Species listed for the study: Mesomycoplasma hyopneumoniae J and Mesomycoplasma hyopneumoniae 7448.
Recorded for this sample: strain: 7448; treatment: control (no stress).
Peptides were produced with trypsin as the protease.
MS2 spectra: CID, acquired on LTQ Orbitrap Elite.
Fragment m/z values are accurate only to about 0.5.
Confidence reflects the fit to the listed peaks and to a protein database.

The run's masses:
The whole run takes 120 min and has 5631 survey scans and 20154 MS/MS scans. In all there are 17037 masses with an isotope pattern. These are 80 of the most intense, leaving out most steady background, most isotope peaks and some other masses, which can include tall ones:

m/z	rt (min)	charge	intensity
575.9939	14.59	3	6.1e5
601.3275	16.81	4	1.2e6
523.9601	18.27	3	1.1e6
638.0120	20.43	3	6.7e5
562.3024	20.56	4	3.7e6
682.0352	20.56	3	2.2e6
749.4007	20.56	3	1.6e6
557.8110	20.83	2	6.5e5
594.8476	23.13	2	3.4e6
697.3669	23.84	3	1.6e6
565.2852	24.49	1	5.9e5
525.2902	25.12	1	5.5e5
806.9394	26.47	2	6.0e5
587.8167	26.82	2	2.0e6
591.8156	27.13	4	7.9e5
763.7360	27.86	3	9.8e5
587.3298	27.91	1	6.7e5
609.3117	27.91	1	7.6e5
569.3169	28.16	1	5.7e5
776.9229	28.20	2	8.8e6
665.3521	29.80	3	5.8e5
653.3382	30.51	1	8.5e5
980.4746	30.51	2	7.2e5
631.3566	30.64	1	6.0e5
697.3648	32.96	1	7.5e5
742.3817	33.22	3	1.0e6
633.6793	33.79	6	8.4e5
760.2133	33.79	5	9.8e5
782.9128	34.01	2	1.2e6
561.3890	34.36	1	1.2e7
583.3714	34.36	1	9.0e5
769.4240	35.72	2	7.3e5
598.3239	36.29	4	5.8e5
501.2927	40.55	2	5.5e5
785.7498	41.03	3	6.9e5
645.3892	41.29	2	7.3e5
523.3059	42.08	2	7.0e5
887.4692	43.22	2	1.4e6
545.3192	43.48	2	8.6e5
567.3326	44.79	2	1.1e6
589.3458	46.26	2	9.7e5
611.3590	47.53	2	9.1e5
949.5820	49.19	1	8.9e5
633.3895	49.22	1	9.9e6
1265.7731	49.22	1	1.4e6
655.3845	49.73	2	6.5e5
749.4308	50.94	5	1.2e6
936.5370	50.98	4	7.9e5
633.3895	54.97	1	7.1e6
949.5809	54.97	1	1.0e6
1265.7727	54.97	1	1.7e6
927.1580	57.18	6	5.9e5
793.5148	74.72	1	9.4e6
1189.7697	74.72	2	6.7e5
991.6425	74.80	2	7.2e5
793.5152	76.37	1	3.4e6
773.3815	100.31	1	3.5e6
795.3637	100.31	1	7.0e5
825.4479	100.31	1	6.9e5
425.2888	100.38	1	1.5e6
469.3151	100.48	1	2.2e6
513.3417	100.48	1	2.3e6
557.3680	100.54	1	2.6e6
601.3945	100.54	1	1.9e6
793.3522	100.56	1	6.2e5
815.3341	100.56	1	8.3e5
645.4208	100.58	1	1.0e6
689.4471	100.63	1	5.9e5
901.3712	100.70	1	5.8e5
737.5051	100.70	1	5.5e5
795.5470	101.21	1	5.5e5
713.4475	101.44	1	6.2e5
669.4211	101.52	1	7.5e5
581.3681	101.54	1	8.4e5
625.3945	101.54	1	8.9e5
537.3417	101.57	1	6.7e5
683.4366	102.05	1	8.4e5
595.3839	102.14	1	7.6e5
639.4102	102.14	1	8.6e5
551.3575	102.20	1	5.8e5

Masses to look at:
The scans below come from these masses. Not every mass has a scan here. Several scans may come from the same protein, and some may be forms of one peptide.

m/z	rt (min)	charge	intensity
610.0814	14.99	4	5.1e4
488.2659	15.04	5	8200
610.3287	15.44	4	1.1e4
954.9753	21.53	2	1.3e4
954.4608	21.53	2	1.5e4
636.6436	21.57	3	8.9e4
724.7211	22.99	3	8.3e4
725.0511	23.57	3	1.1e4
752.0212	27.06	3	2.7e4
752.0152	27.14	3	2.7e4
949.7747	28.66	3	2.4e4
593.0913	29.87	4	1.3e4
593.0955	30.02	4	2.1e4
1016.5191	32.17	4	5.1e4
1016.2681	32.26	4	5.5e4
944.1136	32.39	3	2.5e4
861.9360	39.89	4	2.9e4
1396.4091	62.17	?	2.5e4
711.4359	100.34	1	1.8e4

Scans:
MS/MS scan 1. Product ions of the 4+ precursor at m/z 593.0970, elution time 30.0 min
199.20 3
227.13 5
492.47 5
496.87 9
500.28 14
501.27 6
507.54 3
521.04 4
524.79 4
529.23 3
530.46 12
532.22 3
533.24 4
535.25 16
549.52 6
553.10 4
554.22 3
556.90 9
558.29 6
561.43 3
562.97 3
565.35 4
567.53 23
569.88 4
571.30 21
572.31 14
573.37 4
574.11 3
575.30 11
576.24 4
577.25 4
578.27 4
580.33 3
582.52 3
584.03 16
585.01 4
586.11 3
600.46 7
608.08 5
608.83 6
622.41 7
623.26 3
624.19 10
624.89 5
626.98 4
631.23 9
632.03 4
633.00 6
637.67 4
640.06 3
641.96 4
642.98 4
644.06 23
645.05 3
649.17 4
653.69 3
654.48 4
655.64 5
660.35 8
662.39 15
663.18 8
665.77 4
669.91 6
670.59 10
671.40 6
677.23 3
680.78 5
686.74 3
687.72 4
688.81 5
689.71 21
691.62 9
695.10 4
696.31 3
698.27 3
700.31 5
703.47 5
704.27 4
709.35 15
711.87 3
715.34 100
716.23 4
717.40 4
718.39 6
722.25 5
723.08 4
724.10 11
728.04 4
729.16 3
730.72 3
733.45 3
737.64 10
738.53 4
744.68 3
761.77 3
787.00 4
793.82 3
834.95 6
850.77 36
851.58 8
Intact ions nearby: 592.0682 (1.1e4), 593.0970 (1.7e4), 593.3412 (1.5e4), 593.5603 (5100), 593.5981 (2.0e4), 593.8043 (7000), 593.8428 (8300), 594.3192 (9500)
Fragment matches: 500.28 is y4, 571.30 is y5 +A, 670.59 is y6 +V, 496.87 is y9^2 +PPQ, 715.34 is y20^3, 227.13 is b2 +LI, 580.33 is b6, 689.71 is b13^2, 850.77 is b16^2 +PPQ, 567.53 is b11-H2O^2 or b16^3, 662.39 is b7-NH3 or b19^3, 501.27 is y4 13C
Putative peptide: LIGAKPVNDDKILPPQVADLPR 99%
Protein: P76 membrane protein (MHP7448_0497, Q4A7M6)

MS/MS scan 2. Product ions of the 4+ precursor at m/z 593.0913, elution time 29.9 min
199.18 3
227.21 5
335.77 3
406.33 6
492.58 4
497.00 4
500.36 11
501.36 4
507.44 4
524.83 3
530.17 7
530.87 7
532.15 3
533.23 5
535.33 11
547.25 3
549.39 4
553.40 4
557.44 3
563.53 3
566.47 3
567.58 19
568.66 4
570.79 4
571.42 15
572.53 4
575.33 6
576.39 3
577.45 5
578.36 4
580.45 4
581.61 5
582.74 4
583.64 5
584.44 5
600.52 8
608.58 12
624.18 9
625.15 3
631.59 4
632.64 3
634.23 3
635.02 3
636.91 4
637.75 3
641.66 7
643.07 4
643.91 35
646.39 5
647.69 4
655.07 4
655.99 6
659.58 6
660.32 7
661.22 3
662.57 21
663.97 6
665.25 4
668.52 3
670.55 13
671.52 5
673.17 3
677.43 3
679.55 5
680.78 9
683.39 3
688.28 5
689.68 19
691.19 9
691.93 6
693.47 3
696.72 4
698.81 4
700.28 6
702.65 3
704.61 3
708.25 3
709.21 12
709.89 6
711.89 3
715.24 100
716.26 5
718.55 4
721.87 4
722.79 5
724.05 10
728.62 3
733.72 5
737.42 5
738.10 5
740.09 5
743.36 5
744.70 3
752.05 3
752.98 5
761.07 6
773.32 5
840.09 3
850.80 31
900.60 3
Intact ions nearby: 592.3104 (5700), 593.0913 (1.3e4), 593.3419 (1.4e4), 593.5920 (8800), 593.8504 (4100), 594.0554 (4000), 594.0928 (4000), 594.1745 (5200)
The same precursor as scan 1 and at about the same time. Recurring here: that scan's b2, b6, b13^2, b16^2, y4, y5, y6 and y20^3.
Fragment matches: 500.36 is y4, 571.42 is y5 +A, 670.55 is y6 +V, 715.24 is y20^3, 227.21 is b2 +LI, 580.45 is b6, 679.55 is b7 +V, 689.68 is b13^2, 850.80 is b16^2 +PPQ, 680.78 is b13-H2O^2, 567.58 is b11-H2O^2 or b16^3, 662.57 is b7-NH3 or b19^3, 501.36 is y4 13C, 572.53 is y5 13C, 671.52 is y6 13C
Putative peptide: LIGAKPVNDDKILPPQVADLPR 95%
Protein: P76 membrane protein (MHP7448_0497, Q4A7M6)

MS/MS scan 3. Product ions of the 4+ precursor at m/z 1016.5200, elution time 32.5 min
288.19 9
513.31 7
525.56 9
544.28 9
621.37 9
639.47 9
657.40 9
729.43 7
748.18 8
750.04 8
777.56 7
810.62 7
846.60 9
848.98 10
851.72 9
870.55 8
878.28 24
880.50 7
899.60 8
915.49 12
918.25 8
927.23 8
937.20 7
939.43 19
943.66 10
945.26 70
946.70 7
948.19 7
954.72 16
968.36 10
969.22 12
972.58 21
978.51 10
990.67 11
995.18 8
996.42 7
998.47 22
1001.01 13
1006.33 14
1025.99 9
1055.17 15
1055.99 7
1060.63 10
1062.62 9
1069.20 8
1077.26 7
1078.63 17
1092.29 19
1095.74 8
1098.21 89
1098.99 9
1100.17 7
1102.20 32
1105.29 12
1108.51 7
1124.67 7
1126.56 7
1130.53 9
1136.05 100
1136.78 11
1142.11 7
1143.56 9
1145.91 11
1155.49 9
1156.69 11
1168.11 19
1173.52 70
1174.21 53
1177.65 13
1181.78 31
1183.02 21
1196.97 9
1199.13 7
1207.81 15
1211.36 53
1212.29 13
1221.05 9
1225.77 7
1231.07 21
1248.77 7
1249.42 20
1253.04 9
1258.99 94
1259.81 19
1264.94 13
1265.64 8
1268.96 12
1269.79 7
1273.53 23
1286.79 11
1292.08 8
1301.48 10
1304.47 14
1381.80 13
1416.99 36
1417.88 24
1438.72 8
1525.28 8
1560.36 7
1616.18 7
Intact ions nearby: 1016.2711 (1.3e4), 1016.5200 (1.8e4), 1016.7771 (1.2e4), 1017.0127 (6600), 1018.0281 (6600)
Fragment matches: 288.19 is y2 +IR, 777.56 is y6, 878.28 is y7 +T, 1078.63 is y9 +AE, 1207.81 is y10 +E, 1181.78 is y20^2, 1225.77 is y21^2 +S, 1268.96 is y22^2 +S, 846.60 is y22^3, 1416.99 is y26^2, 945.26 is y26^3, 1098.21 is y30^3, 1136.05 is y31^3 +L, 1211.36 is y33^3 +IL, 1292.08 is y35^3 +EI, 544.28 is b5, 657.40 is b6 +L, 899.60 is b8 +LE, 1142.11 is b22^2, 1199.13 is b23^2 +N, 1258.99 is b35^3, 1124.67 is y19-H2O^2, 639.47 is b6-H2O, 1060.63 is y9-H2O or y18-H2O^2
Putative peptide: STEIILLEDSKPGAASSPQTKENSQN(deam)KEAETFNLDIR with an M+1 precursor 35%; STEIILLEDSKPGAASSPQTKENSQNKEAETFNLDIR with an M+2 precursor 35%; STEIILLEDSKPGAASSPQTKEN(deam)SQNKEAETFNLDIR with an M+1 precursor 10%; STEIILLEDSKPGAASSPQTKENSQ(deam)NKEAETFNLDIR with an M+1 precursor 10%
Either deamidation, or the instrument picked a heavier isotope.
Protein: P76 membrane protein (MHP7448_0497, Q4A7M6)

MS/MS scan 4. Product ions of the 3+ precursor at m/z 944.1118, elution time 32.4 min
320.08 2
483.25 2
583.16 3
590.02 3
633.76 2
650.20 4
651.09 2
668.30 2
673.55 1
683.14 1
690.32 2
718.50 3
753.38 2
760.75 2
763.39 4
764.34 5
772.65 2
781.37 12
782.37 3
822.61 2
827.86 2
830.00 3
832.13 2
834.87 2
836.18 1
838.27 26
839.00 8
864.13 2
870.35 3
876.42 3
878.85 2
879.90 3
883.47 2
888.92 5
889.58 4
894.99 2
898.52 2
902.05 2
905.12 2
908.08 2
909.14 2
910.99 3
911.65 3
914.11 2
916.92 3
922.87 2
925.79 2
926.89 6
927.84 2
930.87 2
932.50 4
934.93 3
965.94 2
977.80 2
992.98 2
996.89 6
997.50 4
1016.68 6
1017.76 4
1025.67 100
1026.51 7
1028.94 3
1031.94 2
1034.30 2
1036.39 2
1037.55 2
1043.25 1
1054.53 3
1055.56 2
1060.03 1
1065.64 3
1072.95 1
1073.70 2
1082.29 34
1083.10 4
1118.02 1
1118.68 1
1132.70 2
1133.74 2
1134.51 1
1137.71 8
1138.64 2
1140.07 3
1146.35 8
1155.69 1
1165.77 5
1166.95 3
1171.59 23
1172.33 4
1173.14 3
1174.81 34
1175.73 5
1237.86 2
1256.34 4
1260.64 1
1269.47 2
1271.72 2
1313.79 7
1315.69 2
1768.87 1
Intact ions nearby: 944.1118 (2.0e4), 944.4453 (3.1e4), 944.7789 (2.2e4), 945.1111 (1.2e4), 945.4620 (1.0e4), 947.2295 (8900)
Fragment matches: 583.16 is y5, 888.92 is y16^2, 1025.67 is y19^2 +GDT, 1082.29 is y20^2 +I, 1146.35 is y21^2 +Q, 1174.81 is y22^2 +G, 1256.34 is y23^2 +Y, 1313.79 is y24^2 +D, 668.30 is b6, 781.37 is b7 +I, 1054.53 is b10 +GDT, 650.20 is b6-H2O, 838.27 is b8 or y7, 782.37 is b7 13C, 1055.56 is b10 13C
Putative peptide: GFDYGQIGDTTPQASNPQDRVGMTFK 99%
Protein: P76 membrane protein (MHP7448_0497, Q4A7M6)

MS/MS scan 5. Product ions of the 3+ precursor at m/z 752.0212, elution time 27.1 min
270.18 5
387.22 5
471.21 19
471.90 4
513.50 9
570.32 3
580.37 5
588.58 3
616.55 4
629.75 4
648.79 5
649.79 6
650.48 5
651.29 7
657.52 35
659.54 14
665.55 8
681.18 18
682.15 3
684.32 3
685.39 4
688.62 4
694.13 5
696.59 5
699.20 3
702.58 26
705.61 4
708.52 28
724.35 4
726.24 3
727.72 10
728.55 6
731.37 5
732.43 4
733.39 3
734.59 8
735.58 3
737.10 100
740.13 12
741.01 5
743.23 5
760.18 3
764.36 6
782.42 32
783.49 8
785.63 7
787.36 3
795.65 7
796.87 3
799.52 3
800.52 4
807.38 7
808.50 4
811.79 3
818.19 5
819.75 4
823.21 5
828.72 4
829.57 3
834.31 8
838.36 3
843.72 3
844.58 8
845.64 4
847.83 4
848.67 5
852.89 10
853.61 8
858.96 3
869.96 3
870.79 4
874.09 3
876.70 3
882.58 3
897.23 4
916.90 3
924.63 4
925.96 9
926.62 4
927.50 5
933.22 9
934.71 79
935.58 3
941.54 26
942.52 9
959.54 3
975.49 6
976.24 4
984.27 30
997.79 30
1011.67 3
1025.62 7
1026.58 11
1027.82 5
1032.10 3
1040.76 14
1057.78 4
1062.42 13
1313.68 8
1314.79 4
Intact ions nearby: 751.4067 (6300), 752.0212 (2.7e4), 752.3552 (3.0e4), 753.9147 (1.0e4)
Fragment matches: 580.37 is y5, 681.18 is y6 +T, 941.54 is y8 +PY, 471.21 is y8^2, 852.89 is y14^2, 934.71 is y15^2 +Y, 984.27 is y16^2 +V, 1040.76 is y17^2 +L, 387.22 is b4, 1313.68 is b11, 657.52 is b11^2, 270.18 is b3-H2O, 844.58 is y7 or y14-NH3^2, 682.15 is y6 13C, 942.52 is y8 13C, 1314.79 is b11 13C
Putative peptide: SSLVYDYQKNDPYTFQASK 90%
Protein: P76 membrane protein (MHP7448_0497, Q4A7M6)

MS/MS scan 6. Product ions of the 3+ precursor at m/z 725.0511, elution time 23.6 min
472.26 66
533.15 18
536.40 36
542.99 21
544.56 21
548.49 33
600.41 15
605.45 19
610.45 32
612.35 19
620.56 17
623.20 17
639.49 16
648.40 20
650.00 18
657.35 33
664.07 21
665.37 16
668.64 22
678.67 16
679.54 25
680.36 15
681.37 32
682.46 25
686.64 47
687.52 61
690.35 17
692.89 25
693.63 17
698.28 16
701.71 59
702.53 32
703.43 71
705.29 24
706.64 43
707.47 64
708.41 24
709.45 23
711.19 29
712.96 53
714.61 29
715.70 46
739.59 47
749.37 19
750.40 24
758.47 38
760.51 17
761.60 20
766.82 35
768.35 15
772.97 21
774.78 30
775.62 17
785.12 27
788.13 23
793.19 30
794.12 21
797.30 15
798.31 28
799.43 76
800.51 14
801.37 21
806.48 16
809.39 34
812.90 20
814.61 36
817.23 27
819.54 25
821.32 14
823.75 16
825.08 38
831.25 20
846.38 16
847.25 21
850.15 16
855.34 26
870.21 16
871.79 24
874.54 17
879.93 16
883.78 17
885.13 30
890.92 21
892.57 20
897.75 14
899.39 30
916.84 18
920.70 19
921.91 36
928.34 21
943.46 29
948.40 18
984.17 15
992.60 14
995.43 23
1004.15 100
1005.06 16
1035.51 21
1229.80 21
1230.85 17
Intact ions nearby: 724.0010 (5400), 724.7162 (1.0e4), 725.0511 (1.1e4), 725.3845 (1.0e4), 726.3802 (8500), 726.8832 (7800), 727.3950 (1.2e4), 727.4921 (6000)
Fragment matches: 846.38 is y9, 943.46 is y10 +P, 472.26 is y10^2, 536.40 is y11^2 +K, 701.71 is y14^2 +EDS, 758.47 is y15^2 +L, 928.34 is y18^2 +IIL, 992.60 is y19^2 +E, 657.35 is b6, 1229.80 is b11, 664.07 is b12^2 +P, 899.39 is b8 or b18^2, 1230.85 is b11 13C
Putative peptide: STEIILLEDSKPGAASSPQTK with an M+1 precursor 99%
Protein: P76 membrane protein (MHP7448_0497, Q4A7M6)

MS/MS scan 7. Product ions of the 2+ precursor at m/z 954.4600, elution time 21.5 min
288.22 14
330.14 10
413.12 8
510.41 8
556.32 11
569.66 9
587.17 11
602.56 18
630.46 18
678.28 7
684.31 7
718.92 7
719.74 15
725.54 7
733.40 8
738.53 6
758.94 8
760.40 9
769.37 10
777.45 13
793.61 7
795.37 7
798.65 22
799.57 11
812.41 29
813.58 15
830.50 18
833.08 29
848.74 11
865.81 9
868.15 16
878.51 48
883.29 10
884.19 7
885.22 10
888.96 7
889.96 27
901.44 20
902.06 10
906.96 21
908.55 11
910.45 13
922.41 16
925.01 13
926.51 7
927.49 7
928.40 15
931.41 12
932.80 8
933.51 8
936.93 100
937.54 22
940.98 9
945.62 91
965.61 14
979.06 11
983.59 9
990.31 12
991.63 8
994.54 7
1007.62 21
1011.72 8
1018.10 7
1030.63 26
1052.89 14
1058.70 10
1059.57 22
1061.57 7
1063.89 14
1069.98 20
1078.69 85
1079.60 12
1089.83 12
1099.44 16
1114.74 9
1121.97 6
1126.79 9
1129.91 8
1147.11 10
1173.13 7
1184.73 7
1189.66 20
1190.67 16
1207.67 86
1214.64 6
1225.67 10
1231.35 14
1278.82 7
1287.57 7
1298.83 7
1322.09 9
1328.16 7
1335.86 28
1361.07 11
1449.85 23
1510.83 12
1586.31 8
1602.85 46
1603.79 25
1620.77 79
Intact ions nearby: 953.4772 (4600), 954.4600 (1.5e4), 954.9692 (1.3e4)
Fragment matches: 288.22 is y2 +IR, 630.46 is y5 +NLD, 777.45 is y6 +F, 878.51 is y7 +T, 1007.62 is y8 +E, 1078.69 is y9 +A, 1207.67 is y10 +E, 1335.86 is y11 +K, 1449.85 is y12 +N, 725.54 is y12^2, 833.08 is y14^2 +SQ, 830.50 is b7, 901.44 is b8 +A, 1030.63 is b9 +E, 1278.82 is b11 +TF, 1620.77 is b14 +NLD, 1061.57 is y9-NH3, 1189.66 is y10-H2O, 556.32 is b5-NH3, 684.31 is b6-NH3, 812.41 is b7-H2O, 1602.85 is b14-H2O, 945.62 is prec-H2O^2, 813.58 is b7-H2O 13C, 1079.60 is y9 13C
Putative peptide: ENSQNKEAETFNLDIR 99%
Protein: P76 membrane protein (MHP7448_0497, Q4A7M6)

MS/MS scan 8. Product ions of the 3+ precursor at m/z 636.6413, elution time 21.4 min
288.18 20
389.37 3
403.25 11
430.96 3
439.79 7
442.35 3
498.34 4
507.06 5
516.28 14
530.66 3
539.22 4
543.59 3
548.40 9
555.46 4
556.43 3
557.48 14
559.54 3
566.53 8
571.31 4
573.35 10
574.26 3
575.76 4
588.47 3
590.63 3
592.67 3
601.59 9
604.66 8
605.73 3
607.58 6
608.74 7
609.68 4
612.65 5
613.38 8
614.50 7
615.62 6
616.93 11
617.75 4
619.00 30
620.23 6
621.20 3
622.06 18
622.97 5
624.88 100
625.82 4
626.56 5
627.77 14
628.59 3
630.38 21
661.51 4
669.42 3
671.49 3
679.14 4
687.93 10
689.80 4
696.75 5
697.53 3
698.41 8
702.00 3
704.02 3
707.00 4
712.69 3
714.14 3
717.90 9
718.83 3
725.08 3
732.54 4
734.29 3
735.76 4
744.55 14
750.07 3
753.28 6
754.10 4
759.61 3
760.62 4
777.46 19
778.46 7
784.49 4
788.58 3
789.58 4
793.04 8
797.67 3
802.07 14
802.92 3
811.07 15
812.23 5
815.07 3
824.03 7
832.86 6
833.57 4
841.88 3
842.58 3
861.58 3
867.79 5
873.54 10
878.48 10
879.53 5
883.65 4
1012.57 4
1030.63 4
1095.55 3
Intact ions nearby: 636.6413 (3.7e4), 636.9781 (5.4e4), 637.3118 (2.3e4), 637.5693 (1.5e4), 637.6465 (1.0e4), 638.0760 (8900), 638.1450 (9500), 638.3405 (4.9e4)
Same neutral mass as scan 7, at another charge and at about the same time. The peaks in common include scan 7's y2, y5, y6 and y7.
Fragment matches: 288.18 is y2 +IR, 403.25 is y3 +D, 630.38 is y5 +NL, 777.46 is y6 +F, 878.48 is y7 +T, 573.35 is b5, 811.07 is b14^2, 498.34 is y4-H2O, 557.48 is b10-H2O^2, 687.93 is b12-H2O^2, 744.55 is b13-H2O^2, 802.07 is b14-H2O^2, 574.26 is b5 13C, 778.46 is y6 13C, 879.53 is y7 13C
Putative peptide: ENSQNKEAETFNLDIR 99%
Protein: P76 membrane protein (MHP7448_0497, Q4A7M6)

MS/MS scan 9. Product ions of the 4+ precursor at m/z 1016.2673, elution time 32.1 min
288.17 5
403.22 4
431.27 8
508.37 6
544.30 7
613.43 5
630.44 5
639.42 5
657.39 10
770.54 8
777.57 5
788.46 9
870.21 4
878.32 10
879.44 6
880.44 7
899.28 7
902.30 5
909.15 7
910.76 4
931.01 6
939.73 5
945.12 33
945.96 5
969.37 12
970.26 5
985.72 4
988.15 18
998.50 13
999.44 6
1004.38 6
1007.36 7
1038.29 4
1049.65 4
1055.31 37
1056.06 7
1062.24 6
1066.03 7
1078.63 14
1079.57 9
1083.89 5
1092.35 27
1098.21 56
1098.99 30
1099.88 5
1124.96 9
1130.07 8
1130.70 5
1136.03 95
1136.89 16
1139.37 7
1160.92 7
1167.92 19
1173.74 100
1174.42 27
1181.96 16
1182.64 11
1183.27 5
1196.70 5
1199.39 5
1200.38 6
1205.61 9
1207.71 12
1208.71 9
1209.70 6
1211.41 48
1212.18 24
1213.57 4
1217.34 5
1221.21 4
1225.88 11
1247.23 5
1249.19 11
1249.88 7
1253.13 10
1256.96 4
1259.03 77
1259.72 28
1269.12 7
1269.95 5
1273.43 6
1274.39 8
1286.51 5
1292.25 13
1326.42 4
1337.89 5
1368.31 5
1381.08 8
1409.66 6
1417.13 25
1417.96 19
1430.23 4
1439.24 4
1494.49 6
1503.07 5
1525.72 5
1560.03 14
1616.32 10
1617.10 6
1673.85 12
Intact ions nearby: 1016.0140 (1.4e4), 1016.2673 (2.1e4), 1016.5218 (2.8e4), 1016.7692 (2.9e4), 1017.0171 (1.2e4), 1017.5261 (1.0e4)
Fragment matches: 288.17 is y2 +IR, 403.22 is y3 +D, 630.44 is y5 +NL, 777.57 is y6 +F, 878.32 is y7 +T, 1078.63 is y9 +AE, 1207.71 is y10 +E, 1181.96 is y20^2, 788.46 is y20^3, 1225.88 is y21^2 +S, 1269.12 is y22^2 +S, 1417.13 is y26^2, 945.12 is y26^3, 988.15 is y27^3 +K, 1055.31 is y29^3 +DS, 1098.21 is y30^3 +E, 1136.03 is y31^3 +L, 1173.74 is y32^3 +L, 1211.41 is y33^3 +I, 1249.19 is y34^3 +I, 1292.25 is y35^3 +E, 431.27 is b4, 544.30 is b5 +I, 657.39 is b6 +L, 770.54 is b7 +L, 1525.72 is b15, 1259.03 is b35^3, 613.43 is y5-NH3, 639.42 is b6-H2O, 879.44 is y7 13C, 1079.57 is y9 13C, 1208.71 is y10 13C
Putative peptide: STEIILLEDSKPGAASSPQTKEN(deam)SQNKEAETFNLDIR 25%; STEIILLEDSKPGAASSPQTKENSQN(deam)KEAETFNLDIR 20%; STEIILLEDSKPGAASSPQ(deam)TKENSQNKEAETFNLDIR 20%; STEIILLEDSKPGAASSPQTKENSQ(deam)NKEAETFNLDIR 20%
The peaks do not settle the modification site.
Protein: P76 membrane protein (MHP7448_0497, Q4A7M6)

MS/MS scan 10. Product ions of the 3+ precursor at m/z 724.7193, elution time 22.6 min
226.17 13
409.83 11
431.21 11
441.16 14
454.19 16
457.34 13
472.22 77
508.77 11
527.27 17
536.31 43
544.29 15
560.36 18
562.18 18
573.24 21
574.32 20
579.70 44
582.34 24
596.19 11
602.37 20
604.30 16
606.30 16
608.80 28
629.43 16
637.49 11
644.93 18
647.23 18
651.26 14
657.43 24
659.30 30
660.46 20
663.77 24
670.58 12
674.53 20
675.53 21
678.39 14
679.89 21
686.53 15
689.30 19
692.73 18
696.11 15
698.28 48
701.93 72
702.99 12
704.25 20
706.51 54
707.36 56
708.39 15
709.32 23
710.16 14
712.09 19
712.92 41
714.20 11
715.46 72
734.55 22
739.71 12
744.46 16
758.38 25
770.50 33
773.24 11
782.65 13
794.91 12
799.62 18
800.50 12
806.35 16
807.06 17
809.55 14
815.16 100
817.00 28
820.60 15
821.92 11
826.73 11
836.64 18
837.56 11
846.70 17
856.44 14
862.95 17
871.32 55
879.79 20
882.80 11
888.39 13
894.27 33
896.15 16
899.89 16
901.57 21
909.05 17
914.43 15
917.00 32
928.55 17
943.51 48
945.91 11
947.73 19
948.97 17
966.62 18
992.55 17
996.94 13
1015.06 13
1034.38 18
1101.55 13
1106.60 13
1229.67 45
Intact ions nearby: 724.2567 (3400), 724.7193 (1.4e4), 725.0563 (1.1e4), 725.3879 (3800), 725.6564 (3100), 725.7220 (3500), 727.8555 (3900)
Fragment matches: 560.36 is y5, 647.23 is y6 +S, 943.51 is y10, 472.22 is y10^2, 536.31 is y11^2 +K, 579.70 is y12^2 +S, 637.49 is y13^2 +D, 701.93 is y14^2 +E, 758.38 is y15^2 +L, 815.16 is y16^2 +L, 871.32 is y17^2 +I, 992.55 is y19^2 +EI, 431.21 is b4, 544.29 is b5 +I, 657.43 is b6 +L, 770.50 is b7 +L, 1101.55 is b10 +EDS, 1229.67 is b11 +K, 807.06 is b16^2
Putative peptide: STEIILLEDSKPGAASSPQTK 99%
Protein: P76 membrane protein (MHP7448_0497, Q4A7M6)

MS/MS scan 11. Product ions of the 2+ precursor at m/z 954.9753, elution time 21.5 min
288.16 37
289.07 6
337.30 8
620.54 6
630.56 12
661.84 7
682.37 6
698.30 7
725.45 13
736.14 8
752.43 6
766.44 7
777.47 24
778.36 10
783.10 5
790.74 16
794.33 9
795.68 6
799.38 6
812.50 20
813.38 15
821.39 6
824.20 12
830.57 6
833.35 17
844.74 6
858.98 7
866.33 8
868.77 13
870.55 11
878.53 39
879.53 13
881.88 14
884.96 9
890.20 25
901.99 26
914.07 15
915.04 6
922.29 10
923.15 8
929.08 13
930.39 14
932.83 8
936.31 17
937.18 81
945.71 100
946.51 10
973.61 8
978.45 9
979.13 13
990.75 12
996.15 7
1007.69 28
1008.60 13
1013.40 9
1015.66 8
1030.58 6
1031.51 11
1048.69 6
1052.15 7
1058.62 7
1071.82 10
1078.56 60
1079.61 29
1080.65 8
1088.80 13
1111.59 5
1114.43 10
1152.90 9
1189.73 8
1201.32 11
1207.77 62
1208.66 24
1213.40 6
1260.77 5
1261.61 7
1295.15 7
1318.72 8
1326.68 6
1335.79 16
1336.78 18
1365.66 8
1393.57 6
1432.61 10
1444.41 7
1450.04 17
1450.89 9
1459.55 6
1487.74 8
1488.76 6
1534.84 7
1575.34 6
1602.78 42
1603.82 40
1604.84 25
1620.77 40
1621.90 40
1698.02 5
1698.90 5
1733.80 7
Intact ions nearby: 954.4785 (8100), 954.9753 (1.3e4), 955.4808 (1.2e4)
Fragment matches: 288.16 is y2 +IR, 777.47 is y6, 878.53 is y7 +T, 1007.69 is y8 +E, 1078.56 is y9 +A, 1207.77 is y10 +E, 1335.79 is y11 +K, 725.45 is y12^2 +N, 890.20 is y15^2 +NSQ, 830.57 is b7, 1030.58 is b9 +AE, 1620.77 is b14, 1733.80 is b15 +I, 1189.73 is y10-H2O, 1318.72 is y11-NH3, 812.50 is b7-H2O, 1013.40 is b9-NH3, 1114.43 is b10-NH3, 1261.61 is b11-NH3, 1487.74 is b13-H2O, 1602.78 is b14-H2O, 945.71 is prec-H2O^2, 778.36 is y6 13C, 879.53 is y7 13C, 1008.60 is y8 13C, 1079.61 is y9 13C, 1208.66 is y10 13C, 1603.82 is b14-H2O 13C, 1621.90 is b14 13C
Putative peptide: ENSQNKEAETFNLDIR with an M+1 precursor 90%
Protein: P76 membrane protein (MHP7448_0497, Q4A7M6)

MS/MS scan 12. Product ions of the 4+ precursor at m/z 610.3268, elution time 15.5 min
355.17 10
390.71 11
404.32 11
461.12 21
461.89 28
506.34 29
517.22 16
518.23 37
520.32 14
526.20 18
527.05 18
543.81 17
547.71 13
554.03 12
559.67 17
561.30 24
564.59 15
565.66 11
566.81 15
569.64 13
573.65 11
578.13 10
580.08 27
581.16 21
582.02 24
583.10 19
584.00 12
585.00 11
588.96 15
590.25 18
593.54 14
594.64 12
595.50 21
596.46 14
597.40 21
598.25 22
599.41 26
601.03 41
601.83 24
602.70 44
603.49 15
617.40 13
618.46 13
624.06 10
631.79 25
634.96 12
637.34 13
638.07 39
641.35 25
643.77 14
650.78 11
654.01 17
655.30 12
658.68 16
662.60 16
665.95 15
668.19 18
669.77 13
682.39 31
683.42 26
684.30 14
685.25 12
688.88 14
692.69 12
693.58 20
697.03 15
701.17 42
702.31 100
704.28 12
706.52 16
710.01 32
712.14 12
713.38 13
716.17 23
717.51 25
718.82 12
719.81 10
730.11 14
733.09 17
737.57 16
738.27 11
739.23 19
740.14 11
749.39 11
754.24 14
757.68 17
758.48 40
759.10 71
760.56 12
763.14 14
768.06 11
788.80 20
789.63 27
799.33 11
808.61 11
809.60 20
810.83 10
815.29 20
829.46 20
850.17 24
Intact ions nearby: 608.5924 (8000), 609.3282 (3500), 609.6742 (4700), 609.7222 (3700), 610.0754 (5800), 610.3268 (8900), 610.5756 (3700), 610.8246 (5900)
Fragment matches: 561.30 is y5, 638.07 is y13^2, 702.31 is y14^2 +E, 759.10 is y15^2 +L, 518.23 is b9^2
Putative peptide: HKSTEIILLEDSKPGAASSPQ(deam)TK 75%; HKSTEIILLEDSKPGAASSPQTK with an M+1 precursor 15%
Either deamidation, or the instrument picked a heavier isotope.
Protein: P76 membrane protein (MHP7448_0497, Q4A7M6)

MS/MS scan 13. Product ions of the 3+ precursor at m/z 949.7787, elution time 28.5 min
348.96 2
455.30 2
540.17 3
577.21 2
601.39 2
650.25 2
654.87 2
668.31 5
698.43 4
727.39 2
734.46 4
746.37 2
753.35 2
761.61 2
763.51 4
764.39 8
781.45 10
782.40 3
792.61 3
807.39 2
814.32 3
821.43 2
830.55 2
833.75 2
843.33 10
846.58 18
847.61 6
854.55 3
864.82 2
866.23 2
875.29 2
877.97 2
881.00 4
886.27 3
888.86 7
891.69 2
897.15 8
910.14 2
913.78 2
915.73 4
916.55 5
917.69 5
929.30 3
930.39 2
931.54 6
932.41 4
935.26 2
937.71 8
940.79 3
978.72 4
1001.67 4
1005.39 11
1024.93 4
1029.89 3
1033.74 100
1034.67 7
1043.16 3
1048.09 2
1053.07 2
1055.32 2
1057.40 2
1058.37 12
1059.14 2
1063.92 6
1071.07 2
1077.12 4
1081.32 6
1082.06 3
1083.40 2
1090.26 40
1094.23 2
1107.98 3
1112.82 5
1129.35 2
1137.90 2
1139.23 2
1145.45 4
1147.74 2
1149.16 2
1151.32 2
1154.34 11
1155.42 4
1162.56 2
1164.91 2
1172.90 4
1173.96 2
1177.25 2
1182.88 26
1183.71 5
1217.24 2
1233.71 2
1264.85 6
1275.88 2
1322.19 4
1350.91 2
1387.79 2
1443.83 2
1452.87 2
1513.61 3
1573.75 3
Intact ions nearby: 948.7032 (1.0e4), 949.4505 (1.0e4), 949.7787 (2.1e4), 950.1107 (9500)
Fragment matches: 698.43 is y6, 854.55 is y7 +R, 734.46 is y13^2, 846.58 is y15^2 +PQ, 1005.39 is y18^2 +DTT, 1033.74 is y19^2 +G, 1090.26 is y20^2 +I, 1154.34 is y21^2 +Q, 1182.88 is y22^2 +G, 843.33 is y23^3 +Y, 1322.19 is y24^2 +D, 540.17 is b5, 668.31 is b6 +Q, 781.45 is b7 +I, 650.25 is b6-H2O, 782.40 is b7 13C
Putative peptide: GFDYGQIGDTTPQASNPQ(deam)DRVGM(ox)TFK 45%; GFDYGQIGDTTPQ(deam)ASNPQDRVGM(ox)TFK 25%; GFDYGQIGDTTPQASN(deam)PQDRVGM(ox)TFK 15%
The peaks do not settle the modification site.
Protein: P76 membrane protein (MHP7448_0497, Q4A7M6)

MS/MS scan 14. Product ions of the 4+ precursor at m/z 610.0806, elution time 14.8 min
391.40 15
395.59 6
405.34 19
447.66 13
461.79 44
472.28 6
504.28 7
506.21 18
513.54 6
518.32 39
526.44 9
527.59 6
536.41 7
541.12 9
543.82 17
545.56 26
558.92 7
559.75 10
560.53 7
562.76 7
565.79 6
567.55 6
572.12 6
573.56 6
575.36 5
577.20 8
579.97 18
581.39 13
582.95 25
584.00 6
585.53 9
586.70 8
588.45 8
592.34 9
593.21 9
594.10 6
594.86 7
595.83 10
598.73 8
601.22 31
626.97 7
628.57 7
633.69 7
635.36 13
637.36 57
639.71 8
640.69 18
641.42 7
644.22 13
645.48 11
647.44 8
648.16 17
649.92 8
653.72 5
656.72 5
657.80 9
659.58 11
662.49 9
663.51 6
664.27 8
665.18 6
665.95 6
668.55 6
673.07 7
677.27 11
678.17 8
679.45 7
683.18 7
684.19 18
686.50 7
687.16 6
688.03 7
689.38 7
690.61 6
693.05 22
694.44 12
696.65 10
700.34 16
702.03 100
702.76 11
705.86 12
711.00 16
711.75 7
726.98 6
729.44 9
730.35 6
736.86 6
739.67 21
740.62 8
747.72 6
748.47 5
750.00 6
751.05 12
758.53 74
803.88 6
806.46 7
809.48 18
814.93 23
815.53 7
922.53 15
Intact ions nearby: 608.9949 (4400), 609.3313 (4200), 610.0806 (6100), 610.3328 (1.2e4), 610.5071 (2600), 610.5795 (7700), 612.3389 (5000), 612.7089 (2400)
Compared with scan 10, the neutral mass is about 265.16 Da heavier. Recurring here: scan 10's y6, y12^2, y13^2, y14^2, y15^2 and y16^2. Shifted by that mass: scan 10's b5 to 809.48 (b7 here), b6 to 922.53 (b8 here).
Fragment matches: 647.44 is y6, 579.97 is y12^2, 637.36 is y13^2 +D, 702.03 is y14^2 +E, 758.53 is y15^2 +L, 814.93 is y16^2 +L, 809.48 is b7, 405.34 is b7^2, 922.53 is b8 +L, 461.79 is b8^2, 518.32 is b9^2 +L, 640.69 is b11^2 +ED, 684.19 is b12^2 +S, 700.34 is y7-H2O
Putative peptide: HKSTEIILLEDSKPGAASSPQTK 99%
Protein: P76 membrane protein (MHP7448_0497, Q4A7M6)

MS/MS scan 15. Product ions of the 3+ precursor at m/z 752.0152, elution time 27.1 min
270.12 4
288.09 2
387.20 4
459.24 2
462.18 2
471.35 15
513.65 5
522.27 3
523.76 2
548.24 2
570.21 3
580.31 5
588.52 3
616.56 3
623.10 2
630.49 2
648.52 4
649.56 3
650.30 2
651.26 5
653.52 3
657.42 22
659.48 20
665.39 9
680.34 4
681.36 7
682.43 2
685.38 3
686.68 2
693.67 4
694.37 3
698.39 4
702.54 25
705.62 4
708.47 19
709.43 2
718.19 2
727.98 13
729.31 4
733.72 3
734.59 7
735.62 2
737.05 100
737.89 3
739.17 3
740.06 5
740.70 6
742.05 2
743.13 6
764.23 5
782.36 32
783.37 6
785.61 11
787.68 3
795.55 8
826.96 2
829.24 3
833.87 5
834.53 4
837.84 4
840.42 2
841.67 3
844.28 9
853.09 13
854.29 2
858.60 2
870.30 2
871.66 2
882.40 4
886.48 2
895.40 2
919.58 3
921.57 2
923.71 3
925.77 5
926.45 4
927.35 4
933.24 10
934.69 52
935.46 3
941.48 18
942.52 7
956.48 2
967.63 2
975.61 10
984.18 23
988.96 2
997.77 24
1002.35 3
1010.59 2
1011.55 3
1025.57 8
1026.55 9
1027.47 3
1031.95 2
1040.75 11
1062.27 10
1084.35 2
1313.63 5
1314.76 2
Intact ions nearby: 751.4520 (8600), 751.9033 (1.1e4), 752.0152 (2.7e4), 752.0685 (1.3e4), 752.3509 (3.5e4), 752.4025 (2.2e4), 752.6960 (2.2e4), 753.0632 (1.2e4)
Same precursor as scan 5 and at about the same time. Recurring here: that scan's y5, y6, y8, y8^2, y14^2, y15^2, y16^2 and y17^2.
Fragment matches: 580.31 is y5, 681.36 is y6 +T, 844.28 is y7 +Y, 941.48 is y8 +P, 471.35 is y8^2, 795.55 is y13^2, 853.09 is y14^2 +D, 934.69 is y15^2 +Y, 984.18 is y16^2 +V, 1040.75 is y17^2 +L, 387.20 is b4, 665.39 is b6 +YD, 956.48 is b8 +YQ, 1313.63 is b11 +KND, 657.42 is b11^2, 975.61 is b16^2, 270.12 is b3-H2O, 682.43 is y6 13C, 942.52 is y8 13C, 1314.76 is b11 13C
Putative peptide: SSLVYDYQKNDPYTFQASK 90%
Protein: P76 membrane protein (MHP7448_0497, Q4A7M6)

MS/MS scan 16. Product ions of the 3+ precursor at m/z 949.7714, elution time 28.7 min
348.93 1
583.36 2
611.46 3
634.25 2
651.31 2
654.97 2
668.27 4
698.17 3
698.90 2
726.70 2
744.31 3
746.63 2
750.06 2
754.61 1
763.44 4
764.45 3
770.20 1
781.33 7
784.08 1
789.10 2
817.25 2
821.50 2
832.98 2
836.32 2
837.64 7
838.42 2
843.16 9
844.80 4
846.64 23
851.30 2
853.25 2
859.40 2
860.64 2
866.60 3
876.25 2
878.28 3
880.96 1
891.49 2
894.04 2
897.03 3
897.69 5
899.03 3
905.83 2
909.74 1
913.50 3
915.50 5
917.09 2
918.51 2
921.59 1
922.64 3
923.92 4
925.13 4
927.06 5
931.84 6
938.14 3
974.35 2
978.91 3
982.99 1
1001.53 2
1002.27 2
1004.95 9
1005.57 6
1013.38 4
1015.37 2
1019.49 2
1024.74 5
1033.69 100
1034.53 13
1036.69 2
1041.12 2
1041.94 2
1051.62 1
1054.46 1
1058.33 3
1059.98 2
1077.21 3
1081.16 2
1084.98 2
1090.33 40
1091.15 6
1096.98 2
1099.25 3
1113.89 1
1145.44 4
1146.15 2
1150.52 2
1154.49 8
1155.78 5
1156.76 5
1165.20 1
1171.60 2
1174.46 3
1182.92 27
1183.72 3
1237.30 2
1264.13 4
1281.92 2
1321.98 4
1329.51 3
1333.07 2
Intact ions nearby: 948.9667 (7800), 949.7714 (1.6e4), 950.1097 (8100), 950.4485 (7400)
Fragment matches: 846.64 is y15^2, 1005.57 is y18^2 +DTT, 1033.69 is y19^2 +G, 1090.33 is y20^2 +I, 1182.92 is y22^2 +GQ, 668.27 is b6, 781.33 is b7 +I
Putative peptide: GFDYGQIGDTTPQASN(deam)PQDRVGM(ox)TFK 45%; GFDYGQIGDTTPQASNPQ(deam)DRVGM(ox)TFK 20%; GFDYGQIGDTTPQ(deam)ASNPQDRVGM(ox)TFK 15%; GFDYGQIGDTTPQASNPQDRVGM(ox)TFK with an M+1 precursor 5%
Either deamidation, or the instrument picked a heavier isotope.
Protein: P76 membrane protein (MHP7448_0497, Q4A7M6)

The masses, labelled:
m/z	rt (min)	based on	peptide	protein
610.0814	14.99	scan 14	HKSTEIILLEDSKPGAASSPQTK	P76 membrane protein (Q4A7M6)
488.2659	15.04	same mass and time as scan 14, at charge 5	HKSTEIILLEDSKPGAASSPQTK	P76 membrane protein (Q4A7M6)
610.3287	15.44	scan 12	HKSTEIILLEDSKPGAASSPQ(deam)TK (uncertain)	P76 membrane protein (Q4A7M6)
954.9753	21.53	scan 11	ENSQNKEAETFNLDIR with an M+1 precursor	P76 membrane protein (Q4A7M6)
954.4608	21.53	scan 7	ENSQNKEAETFNLDIR	P76 membrane protein (Q4A7M6)
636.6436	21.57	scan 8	ENSQNKEAETFNLDIR	P76 membrane protein (Q4A7M6)
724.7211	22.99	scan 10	STEIILLEDSKPGAASSPQTK	P76 membrane protein (Q4A7M6)
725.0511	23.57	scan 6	STEIILLEDSKPGAASSPQTK with an M+1 precursor	P76 membrane protein (Q4A7M6)
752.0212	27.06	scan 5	SSLVYDYQKNDPYTFQASK	P76 membrane protein (Q4A7M6)
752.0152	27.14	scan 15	SSLVYDYQKNDPYTFQASK	P76 membrane protein (Q4A7M6)
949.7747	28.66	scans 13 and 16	GFDYGQIGDTTPQASNPQ(deam)DRVGM(ox)TFK (site uncertain)	P76 membrane protein (Q4A7M6)
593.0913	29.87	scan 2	LIGAKPVNDDKILPPQVADLPR	P76 membrane protein (Q4A7M6)
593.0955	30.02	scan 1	LIGAKPVNDDKILPPQVADLPR	P76 membrane protein (Q4A7M6)
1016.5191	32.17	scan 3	STEIILLEDSKPGAASSPQTKENSQN(deam)KEAETFNLDIR with an M+1 precursor (uncertain)	P76 membrane protein (Q4A7M6)
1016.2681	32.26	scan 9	STEIILLEDSKPGAASSPQTKEN(deam)SQNKEAETFNLDIR (site uncertain)	P76 membrane protein (Q4A7M6)
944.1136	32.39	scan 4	GFDYGQIGDTTPQASNPQDRVGMTFK	P76 membrane protein (Q4A7M6)
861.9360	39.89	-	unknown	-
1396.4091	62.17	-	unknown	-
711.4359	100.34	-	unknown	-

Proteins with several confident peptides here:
- Scans 1, 2, 3, 4, 5, 6, 7, 8, 9, 10, 11, 12, 13, 14, 15 and 16: 7 peptides of P76 membrane protein (MHP7448_0497, Q4A7M6). These scans cover residues 1135-1153, 1225-1285 and 1363-1388 of its 1420 residues.